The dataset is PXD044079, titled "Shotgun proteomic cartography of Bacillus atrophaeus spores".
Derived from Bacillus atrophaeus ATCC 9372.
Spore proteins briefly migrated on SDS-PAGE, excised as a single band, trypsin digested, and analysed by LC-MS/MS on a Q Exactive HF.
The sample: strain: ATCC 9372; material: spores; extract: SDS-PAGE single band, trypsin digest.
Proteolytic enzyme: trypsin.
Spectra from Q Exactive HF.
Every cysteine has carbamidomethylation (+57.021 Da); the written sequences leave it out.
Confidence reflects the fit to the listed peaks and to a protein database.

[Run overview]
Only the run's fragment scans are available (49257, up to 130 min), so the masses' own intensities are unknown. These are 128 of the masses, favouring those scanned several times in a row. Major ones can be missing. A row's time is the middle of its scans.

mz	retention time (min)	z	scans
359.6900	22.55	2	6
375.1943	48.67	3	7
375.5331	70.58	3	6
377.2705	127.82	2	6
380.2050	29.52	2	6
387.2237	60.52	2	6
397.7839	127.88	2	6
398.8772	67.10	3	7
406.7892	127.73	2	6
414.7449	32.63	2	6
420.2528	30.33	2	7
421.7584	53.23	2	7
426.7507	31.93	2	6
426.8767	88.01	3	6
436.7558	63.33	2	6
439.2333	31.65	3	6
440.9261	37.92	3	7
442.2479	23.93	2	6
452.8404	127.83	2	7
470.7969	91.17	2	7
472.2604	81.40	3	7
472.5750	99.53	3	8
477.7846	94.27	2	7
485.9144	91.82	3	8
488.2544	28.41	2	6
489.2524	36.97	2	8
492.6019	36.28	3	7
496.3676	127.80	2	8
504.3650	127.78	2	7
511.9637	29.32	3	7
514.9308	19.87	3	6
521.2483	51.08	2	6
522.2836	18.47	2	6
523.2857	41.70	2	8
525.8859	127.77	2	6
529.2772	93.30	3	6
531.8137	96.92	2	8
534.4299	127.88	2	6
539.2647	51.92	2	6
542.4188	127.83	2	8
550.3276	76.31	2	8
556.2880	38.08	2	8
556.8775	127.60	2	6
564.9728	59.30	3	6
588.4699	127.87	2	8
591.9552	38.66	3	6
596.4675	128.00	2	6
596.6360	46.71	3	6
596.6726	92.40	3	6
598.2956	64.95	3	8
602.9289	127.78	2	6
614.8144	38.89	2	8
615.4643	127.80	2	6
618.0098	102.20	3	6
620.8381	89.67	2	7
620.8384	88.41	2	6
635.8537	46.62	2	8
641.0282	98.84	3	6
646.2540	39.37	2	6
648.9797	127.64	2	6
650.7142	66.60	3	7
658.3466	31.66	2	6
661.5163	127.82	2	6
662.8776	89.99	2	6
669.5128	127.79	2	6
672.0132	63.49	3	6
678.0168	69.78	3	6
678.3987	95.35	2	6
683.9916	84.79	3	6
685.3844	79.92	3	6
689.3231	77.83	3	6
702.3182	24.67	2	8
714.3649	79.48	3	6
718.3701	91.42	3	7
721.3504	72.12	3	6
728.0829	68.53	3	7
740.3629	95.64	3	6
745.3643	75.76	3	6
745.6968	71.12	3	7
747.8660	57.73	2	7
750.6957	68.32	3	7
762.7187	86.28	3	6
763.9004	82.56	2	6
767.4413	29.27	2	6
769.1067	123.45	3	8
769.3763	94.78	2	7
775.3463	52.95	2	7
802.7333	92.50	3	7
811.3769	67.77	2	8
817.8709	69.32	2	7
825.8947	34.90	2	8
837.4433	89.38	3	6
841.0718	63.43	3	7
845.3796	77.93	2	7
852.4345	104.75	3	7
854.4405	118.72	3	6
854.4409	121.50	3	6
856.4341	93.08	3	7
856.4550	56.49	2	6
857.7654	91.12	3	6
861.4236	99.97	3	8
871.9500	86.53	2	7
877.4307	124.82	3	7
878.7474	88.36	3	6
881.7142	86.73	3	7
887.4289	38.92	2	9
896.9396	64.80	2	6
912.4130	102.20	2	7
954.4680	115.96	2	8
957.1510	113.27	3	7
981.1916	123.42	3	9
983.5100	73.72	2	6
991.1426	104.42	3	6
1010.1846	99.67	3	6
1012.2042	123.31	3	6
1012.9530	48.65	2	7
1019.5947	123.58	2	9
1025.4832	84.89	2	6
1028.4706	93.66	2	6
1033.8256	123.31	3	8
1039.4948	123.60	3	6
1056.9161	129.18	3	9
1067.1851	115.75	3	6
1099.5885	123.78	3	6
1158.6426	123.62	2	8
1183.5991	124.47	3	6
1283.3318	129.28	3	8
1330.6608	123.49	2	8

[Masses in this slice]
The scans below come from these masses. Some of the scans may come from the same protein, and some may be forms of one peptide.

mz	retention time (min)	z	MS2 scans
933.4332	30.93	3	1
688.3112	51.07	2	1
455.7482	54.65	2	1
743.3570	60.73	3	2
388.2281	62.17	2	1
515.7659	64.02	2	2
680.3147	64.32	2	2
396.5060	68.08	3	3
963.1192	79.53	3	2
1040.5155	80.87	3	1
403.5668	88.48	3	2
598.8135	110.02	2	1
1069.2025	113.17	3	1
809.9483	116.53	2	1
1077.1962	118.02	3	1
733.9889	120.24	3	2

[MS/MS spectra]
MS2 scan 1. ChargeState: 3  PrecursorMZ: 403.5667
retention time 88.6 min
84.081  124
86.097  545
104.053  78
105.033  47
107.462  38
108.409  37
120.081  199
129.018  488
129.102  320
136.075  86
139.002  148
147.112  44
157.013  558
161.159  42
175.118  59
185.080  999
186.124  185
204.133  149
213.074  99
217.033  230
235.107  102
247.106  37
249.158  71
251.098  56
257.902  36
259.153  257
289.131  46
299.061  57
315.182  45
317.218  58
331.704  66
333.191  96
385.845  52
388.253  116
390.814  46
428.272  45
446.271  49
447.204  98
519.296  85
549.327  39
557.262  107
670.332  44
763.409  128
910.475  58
Best candidate: IGKFPFMAIGK (99%)
Protein: Dihydrolipoyl dehydrogenase (BATR1942_10335, A0ABN3ZAN1)
Marked peaks: 84.081 imm. K-NH3; 86.097 imm. L/I; 104.053 imm. M; 120.081 imm. F; 129.102 y1-H2O; 147.112 y1; 186.124 y2-H2O; 204.133 y2; 317.218 y3; 333.191 int(GKF); 388.253 y4; 428.272 b4-H2O; 446.271 b4; 447.204 int(PFMA); 519.296 y5; 763.409 y7; 910.475 y8

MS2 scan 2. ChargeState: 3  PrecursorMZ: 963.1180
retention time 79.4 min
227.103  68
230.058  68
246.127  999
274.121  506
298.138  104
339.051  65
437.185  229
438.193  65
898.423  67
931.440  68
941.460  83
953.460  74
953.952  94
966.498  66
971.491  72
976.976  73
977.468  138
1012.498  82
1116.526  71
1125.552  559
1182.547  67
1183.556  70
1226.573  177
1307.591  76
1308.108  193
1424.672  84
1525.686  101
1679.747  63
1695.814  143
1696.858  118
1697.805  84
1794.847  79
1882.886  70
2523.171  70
Best candidate: CIYSNPEAASVGLTEEEAKQNGYQTK (90%)
Protein: Dihydrolipoyl dehydrogenase (BATR1942_10335, A0ABN3ZAN1)
Marked peaks: 227.103 int(PE); 246.127 a2; 274.121 b2; 298.138 int(PEA); 437.185 b3; 941.460 y17²⁺; 966.498 y8; 976.976 y18²⁺; 977.468 y18²⁺ isotope; 1012.498 y19²⁺; 1116.526 y21-H2O²⁺; 1125.552 y21²⁺; 1424.672 y12; 1525.686 y13; 1695.814 y15

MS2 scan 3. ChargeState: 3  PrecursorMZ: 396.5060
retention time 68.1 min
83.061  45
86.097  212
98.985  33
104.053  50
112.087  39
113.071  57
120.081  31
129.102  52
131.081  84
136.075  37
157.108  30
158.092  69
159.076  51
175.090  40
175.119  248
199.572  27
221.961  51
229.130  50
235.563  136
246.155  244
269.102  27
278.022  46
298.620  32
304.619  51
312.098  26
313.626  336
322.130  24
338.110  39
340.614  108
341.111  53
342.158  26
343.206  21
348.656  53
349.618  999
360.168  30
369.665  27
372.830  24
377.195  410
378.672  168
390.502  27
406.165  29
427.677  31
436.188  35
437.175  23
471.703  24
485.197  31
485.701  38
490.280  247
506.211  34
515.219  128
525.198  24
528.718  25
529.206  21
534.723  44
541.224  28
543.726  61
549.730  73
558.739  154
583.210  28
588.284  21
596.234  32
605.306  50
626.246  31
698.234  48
Best candidate: none found

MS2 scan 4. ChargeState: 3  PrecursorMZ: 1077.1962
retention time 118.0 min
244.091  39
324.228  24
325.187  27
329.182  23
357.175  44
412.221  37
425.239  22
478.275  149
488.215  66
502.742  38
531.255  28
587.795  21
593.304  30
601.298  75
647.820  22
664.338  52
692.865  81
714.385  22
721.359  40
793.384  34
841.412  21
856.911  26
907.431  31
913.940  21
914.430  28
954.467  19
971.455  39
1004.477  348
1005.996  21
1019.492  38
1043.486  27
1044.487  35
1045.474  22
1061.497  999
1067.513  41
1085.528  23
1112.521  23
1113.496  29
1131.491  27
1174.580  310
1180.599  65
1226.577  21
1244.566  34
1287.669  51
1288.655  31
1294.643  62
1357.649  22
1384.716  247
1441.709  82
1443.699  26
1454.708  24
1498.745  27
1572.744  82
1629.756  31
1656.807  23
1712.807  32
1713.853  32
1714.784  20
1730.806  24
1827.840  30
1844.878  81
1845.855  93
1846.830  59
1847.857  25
Best candidate: no reliable match
Some peaks fit a peptide that may have been co-isolated: AGDLMIITDHINFMGTNPLIGPNEADFGVR (3+), giving 244.091 b3; 357.175 b4; 478.275 y4; 488.215 b5; 593.304 y5; 601.298 b6; 664.338 y6; 714.385 b7; 793.384 y7; 907.431 y8; 1004.477 y9; 1061.497 y10; 1067.513 b10; 1174.580 y11; 1180.599 b11; 1287.669 y12; 1294.643 b12; 1384.716 y13; 1441.709 b13; 1844.878 b17

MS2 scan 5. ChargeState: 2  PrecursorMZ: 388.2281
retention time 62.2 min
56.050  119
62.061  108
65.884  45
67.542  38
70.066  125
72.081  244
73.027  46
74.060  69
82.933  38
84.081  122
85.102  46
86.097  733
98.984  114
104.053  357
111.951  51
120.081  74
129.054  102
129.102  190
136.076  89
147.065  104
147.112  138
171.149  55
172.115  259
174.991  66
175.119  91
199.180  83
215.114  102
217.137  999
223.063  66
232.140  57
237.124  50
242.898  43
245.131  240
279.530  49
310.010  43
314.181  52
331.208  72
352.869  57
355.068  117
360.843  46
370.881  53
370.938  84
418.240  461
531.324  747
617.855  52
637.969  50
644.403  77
Best candidate: MLISVGR (99%)
Protein: Dihydrolipoyl dehydrogenase (BATR1942_10335, A0ABN3ZAN1)
Marked peaks: 72.081 imm. V; 86.097 imm. L/I; 104.053 imm. M; 175.119 y1; 215.114 y2-NH3; 217.137 a2; 232.140 y2; 245.131 b2; 314.181 y3-NH3; 331.208 y3; 418.240 y4; 531.324 y5; 644.403 y6

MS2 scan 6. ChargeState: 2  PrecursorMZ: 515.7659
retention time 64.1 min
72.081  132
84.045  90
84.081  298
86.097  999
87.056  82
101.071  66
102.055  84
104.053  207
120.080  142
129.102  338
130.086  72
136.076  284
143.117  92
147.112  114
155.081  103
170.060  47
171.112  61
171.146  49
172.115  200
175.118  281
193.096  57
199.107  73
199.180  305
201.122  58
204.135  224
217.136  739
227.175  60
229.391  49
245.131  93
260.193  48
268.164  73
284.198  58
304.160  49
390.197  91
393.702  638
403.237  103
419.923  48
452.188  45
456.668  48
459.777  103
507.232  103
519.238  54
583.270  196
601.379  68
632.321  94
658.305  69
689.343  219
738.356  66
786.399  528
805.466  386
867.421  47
Best candidate: MLPGLEADGK (99%)
Protein: Dihydrolipoyl dehydrogenase (BATR1942_10335, A0ABN3ZAN1)
Marked peaks: 84.045 imm. E-H2O; 84.081 imm. K-NH3; 86.097 imm. L/I; 102.055 imm. E; 104.053 imm. M; 129.102 y1-H2O; 130.086 y1-NH3; 143.117 int(GL-CO); 147.112 y1; 155.081 int(PG); 171.112 int(GL); 204.135 y2; 217.136 a2; 245.131 b2; 268.164 int(LPG); 390.197 y4; 393.702 y8²⁺; 519.238 y5; 583.270 int(PGLEAD); 632.321 y6; 689.343 y7; 786.399 y8

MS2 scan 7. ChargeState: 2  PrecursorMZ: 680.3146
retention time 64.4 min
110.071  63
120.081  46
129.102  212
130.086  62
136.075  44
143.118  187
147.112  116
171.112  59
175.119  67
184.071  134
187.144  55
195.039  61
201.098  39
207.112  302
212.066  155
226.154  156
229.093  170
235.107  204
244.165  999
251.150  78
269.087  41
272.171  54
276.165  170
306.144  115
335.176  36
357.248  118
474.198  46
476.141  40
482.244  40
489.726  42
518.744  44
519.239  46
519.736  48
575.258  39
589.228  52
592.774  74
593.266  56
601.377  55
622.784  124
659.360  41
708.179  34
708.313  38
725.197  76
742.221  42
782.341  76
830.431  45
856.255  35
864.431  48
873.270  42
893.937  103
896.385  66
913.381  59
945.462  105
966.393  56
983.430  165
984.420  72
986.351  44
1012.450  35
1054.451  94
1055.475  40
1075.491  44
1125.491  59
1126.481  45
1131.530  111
Best candidate: NNGEDNDMLIPK (99%)
Protein: Dihydrolipoyl dehydrogenase (BATR1942_10335, A0ABN3ZAN1)
Marked peaks: 129.102 y1-H2O; 130.086 y1-NH3; 147.112 y1; 201.098 a2; 212.066 b2-NH3; 226.154 y2-H2O; 229.093 b2; 244.165 y2; 269.087 b3-NH3; 357.248 y3; 474.198 int(NDML); 476.141 int(DNDM); 601.377 y5; 742.221 b7-NH3; 830.431 y7; 873.270 b8-NH3; 945.462 y8; 986.351 b9-NH3; 1131.530 y10

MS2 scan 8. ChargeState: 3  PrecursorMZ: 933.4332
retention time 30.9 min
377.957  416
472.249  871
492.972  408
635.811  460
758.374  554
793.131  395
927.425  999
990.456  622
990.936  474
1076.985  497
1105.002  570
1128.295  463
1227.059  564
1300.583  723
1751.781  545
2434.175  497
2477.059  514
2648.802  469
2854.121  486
Best candidate: QAFGGETQTQQQSHQQQQQASPAER (60%)
Protein: YhcM (BATR1942_02170, A0ABM5LU36), if the peptide is right
Marked peaks: 472.249 y4; 635.811 y11²⁺; 758.374 y7; 927.425 parent-H2O³⁺; 990.456 y17²⁺; 1105.002 y19²⁺; 2477.059 b23-H2O

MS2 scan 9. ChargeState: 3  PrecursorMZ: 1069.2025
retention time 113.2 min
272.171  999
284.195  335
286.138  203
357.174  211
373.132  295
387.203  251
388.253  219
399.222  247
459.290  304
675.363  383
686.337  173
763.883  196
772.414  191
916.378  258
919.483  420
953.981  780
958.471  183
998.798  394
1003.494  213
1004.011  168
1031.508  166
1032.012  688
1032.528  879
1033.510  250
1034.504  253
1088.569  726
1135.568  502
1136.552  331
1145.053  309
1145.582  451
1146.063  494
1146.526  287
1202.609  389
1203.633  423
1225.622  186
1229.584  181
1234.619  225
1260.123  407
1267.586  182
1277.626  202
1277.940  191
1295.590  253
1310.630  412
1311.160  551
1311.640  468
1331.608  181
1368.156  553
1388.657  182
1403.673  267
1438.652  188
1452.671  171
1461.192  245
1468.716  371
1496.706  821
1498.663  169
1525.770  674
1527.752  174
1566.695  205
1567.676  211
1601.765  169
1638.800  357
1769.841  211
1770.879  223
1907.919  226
Best candidate: IVADADTDDILGVHMIGPHVTDMISEAGLAK via the M+1 peak (99%)
Protein: Dihydrolipoyl dehydrogenase (BATR1942_10335, A0ABN3ZAN1)
Marked peaks: 284.195 b3; 286.138 int(VAD); 357.174 int(VADA); 373.132 int(ADAD); 388.253 y4; 399.222 b4; 459.290 y5; 675.363 y7; 686.337 b7; 916.378 b9; 919.483 y9; 953.981 y18²⁺; 1003.494 y19²⁺; 1032.012 y20²⁺; 1034.504 y10; 1088.569 y21²⁺; 1135.568 y11; 1202.609 y23²⁺; 1234.619 y12; 1260.123 y24²⁺; 1310.630 y25²⁺; 1368.156 y26²⁺; 1403.673 y27²⁺; 1452.671 y28-NH3²⁺; 1461.192 y28²⁺; 1468.716 y14; 1496.706 y29²⁺; 1525.770 y15

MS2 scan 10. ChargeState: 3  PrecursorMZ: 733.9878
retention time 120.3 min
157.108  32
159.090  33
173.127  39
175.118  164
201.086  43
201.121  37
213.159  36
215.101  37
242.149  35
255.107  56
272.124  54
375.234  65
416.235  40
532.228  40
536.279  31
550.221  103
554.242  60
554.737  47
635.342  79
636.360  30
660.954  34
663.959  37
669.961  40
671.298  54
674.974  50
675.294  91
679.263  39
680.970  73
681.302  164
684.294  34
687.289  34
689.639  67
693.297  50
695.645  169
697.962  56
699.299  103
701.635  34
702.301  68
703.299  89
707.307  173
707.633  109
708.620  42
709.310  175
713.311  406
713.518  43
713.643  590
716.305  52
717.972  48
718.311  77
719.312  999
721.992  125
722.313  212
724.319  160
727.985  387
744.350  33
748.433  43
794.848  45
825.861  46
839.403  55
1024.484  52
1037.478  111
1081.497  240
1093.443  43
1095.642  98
Best candidate: unidentified

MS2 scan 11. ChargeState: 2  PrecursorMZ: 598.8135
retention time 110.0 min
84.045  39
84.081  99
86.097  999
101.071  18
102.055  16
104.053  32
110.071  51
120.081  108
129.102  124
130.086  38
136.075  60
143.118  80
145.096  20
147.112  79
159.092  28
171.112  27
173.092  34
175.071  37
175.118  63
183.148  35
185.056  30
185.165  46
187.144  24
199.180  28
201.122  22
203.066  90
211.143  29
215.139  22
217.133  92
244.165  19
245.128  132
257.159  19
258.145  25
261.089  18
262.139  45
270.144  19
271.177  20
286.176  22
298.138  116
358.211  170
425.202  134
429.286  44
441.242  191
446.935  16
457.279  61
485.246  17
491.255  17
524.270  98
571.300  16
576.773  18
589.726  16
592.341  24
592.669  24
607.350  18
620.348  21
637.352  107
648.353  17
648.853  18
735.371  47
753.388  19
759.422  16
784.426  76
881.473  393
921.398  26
Best candidate: DSIPFLVYDK (99%)
Protein: Outer spore coat protein (Insoluble fraction) (BATR1942_03520, A0ABM5LUY9)
Marked peaks: 84.081 imm. K-NH3; 86.097 imm. L/I; 120.081 imm. F; 129.102 y1-H2O; 130.086 y1-NH3; 136.075 imm. Y; 147.112 y1; 175.071 a2; 183.148 int(IP-CO); 185.056 b2-H2O; 201.122 int(SI); 203.066 b2; 211.143 int(IP); 217.133 int(PF-CO); 245.128 int(PF); 262.139 y2; 298.138 b3-H2O; 358.211 int(IPF); 425.202 y3; 441.242 y7²⁺; 457.279 int(PFLV); 524.270 y4; 637.352 y5; 735.371 int(PFLVYD); 784.426 y6; 881.473 y7

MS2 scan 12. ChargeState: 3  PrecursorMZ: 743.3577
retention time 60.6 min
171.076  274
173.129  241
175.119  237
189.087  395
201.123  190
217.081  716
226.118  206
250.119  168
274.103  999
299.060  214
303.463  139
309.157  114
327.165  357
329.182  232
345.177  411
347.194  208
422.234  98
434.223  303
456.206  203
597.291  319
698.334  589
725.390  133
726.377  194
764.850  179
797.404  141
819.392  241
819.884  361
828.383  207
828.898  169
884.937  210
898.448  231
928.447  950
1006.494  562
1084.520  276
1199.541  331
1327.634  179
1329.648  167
Best candidate: TDGVSIQAEKDGETVTYSAEK (99%)
Protein: Dihydrolipoyl dehydrogenase (BATR1942_10335, A0ABN3ZAN1)
Marked peaks: 173.129 int(SI-CO); 189.087 a2; 201.123 int(SI); 217.081 b2; 274.103 b3; 329.182 y3-H2O; 347.194 y3; 434.223 y4; 597.291 y5; 698.334 y6; 797.404 y7; 819.392 y15-H2O²⁺; 819.884 y15-NH3²⁺; 828.383 y15²⁺; 884.937 y16²⁺; 898.448 y8; 928.447 y17²⁺; 1006.494 y19²⁺; 1084.520 y10; 1199.541 y11; 1327.634 y12

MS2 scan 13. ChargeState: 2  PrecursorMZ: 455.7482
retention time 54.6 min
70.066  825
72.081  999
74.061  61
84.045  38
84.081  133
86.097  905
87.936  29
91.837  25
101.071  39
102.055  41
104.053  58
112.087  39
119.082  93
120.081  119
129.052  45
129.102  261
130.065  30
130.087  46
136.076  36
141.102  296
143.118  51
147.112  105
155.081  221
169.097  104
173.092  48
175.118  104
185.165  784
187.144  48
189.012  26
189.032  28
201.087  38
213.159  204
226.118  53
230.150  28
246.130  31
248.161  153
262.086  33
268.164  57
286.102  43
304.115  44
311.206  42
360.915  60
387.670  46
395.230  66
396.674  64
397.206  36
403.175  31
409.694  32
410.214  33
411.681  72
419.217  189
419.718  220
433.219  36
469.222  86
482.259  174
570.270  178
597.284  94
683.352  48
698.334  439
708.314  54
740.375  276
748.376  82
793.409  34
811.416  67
Best candidate: VLTDSFTK (99%)
Protein: Dihydrolipoyl dehydrogenase (BATR1942_10335, A0ABN3ZAN1)
Marked peaks: 72.081 imm. V; 74.061 imm. T; 84.081 imm. K-NH3; 86.097 imm. L/I; 120.081 imm. F; 129.102 y1-H2O; 130.087 y1-NH3; 147.112 y1; 185.165 a2; 213.159 b2; 230.150 y2-H2O; 248.161 y2; 286.102 int(TDS-H2O); 304.115 int(TDS); 395.230 y3; 397.206 y7-H2O²⁺; 482.259 y4; 597.284 y5; 698.334 y6; 793.409 y7-H2O; 811.416 y7
Another precursor seems to contribute: APGLTYMR (2+), giving 169.097 b2; 175.118 y1; 226.118 b3; 469.222 y3; 570.270 y4; 683.352 y5; 740.375 y6

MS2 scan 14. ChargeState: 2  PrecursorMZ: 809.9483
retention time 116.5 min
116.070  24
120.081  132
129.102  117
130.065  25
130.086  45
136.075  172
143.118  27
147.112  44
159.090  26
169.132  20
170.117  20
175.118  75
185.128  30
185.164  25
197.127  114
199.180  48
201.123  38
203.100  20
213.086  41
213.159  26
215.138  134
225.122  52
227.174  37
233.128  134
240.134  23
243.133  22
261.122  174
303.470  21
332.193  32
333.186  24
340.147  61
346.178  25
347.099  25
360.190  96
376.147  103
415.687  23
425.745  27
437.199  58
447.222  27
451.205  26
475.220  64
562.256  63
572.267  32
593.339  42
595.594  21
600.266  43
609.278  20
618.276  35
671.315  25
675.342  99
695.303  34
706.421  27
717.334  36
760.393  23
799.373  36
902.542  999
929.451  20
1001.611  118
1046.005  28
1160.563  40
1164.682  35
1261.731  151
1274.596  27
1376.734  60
Best candidate: EIDPYVPVIFISAR (99%)
Protein: Two-component response regulator (BATR1942_14415, A0ABM5M106)
Marked peaks: 120.081 imm. F; 136.075 imm. Y; 169.132 int(VP-CO); 175.118 y1; 185.164 int(VI-CO); 197.127 int(VP); 201.123 int(IS); 213.086 int(DP); 213.159 int(VI); 215.138 a2; 225.122 b2-H2O; 233.128 int(PY-CO); 243.133 b2; 261.122 int(PY); 333.186 y3; 340.147 b3-H2O; 360.190 int(PYV); 376.147 int(DPY); 437.199 b4-H2O; 475.220 int(DPYV); 593.339 y5; 600.266 b5-H2O; 618.276 b5; 706.421 y6; 717.334 b6; 902.542 y8; 1001.611 y9; 1164.682 y10; 1261.731 y11

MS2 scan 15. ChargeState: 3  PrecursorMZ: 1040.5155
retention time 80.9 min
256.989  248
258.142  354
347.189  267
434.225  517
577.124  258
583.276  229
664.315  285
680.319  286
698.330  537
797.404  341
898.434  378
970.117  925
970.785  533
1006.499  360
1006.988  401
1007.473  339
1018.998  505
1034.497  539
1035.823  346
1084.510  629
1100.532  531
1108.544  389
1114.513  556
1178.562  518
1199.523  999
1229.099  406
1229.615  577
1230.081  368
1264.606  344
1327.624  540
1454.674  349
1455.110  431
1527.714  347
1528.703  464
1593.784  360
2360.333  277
Against scan 12, the neutral mass is about 891.47 Da heavier. Shared peaks include scan 12's y4, y6, y7, y8, y10, y11, y12 and y19²⁺. Moved by the same mass: that scan's b2 to 1108.544 (b10 here).
Best candidate: VLTDSFTKTDGVSIQAEKDGETVTYSAEK (90%)
Protein: Dihydrolipoyl dehydrogenase (BATR1942_10335, A0ABN3ZAN1)
Marked peaks: 258.142 y2-H2O; 347.189 y3; 434.225 y4; 583.276 b11²⁺; 664.315 y12²⁺; 680.319 y6-H2O; 698.330 y6; 797.404 y7; 898.434 y8; 1006.499 y19²⁺; 1034.497 parent-H2O³⁺; 1084.510 y10; 1108.544 b10; 1114.513 y21²⁺; 1178.562 y22²⁺; 1199.523 y11; 1229.099 y23²⁺; 1327.624 y12; 1527.714 y14

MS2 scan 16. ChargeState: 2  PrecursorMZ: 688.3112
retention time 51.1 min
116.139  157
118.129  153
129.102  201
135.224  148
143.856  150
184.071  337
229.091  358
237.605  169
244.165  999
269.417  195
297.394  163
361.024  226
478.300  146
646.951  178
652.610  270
Best candidate: NNGEDNDM[Oxidation]LIPK (60%)
Protein: Dihydrolipoyl dehydrogenase (BATR1942_10335, A0ABN3ZAN1), if the peptide is right
Marked peaks: 129.102 y1-H2O; 229.091 b2; 244.165 y2

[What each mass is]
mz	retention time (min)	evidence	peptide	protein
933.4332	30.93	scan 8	QAFGGETQTQQQSHQQQQQASPAER (uncertain)	YhcM (A0ABM5LU36), if the peptide is right
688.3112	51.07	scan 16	NNGEDNDM[Oxidation]LIPK (uncertain)	Dihydrolipoyl dehydrogenase (A0ABN3ZAN1), if the peptide is right
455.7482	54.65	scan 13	VLTDSFTK	Dihydrolipoyl dehydrogenase (A0ABN3ZAN1)
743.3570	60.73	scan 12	TDGVSIQAEKDGETVTYSAEK	Dihydrolipoyl dehydrogenase (A0ABN3ZAN1)
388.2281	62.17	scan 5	MLISVGR	Dihydrolipoyl dehydrogenase (A0ABN3ZAN1)
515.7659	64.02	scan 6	MLPGLEADGK	Dihydrolipoyl dehydrogenase (A0ABN3ZAN1)
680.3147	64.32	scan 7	NNGEDNDMLIPK	Dihydrolipoyl dehydrogenase (A0ABN3ZAN1)
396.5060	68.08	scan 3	unknown	-
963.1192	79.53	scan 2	CIYSNPEAASVGLTEEEAKQNGYQTK	Dihydrolipoyl dehydrogenase (A0ABN3ZAN1)
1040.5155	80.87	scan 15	VLTDSFTKTDGVSIQAEKDGETVTYSAEK	Dihydrolipoyl dehydrogenase (A0ABN3ZAN1)
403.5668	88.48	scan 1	IGKFPFMAIGK	Dihydrolipoyl dehydrogenase (A0ABN3ZAN1)
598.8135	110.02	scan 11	DSIPFLVYDK	Outer spore coat protein (Insoluble fraction) (A0ABM5LUY9)
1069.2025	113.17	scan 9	IVADADTDDILGVHMIGPHVTDMISEAGLAK via the M+1 peak	Dihydrolipoyl dehydrogenase (A0ABN3ZAN1)
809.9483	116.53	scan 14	EIDPYVPVIFISAR	Two-component response regulator (A0ABM5M106)
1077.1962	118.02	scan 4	unknown	-
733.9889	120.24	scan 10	unknown	-

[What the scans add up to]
- Scans 1, 2, 5, 6, 7, 9, 12, 13 and 15: 9 peptides of Dihydrolipoyl dehydrogenase (BATR1942_10335, A0ABN3ZAN1). These scans cover residues 134-145, 157-166, 245-280, 357-393 and 406-436 of its 473 residues. Scan 16 may belong here too.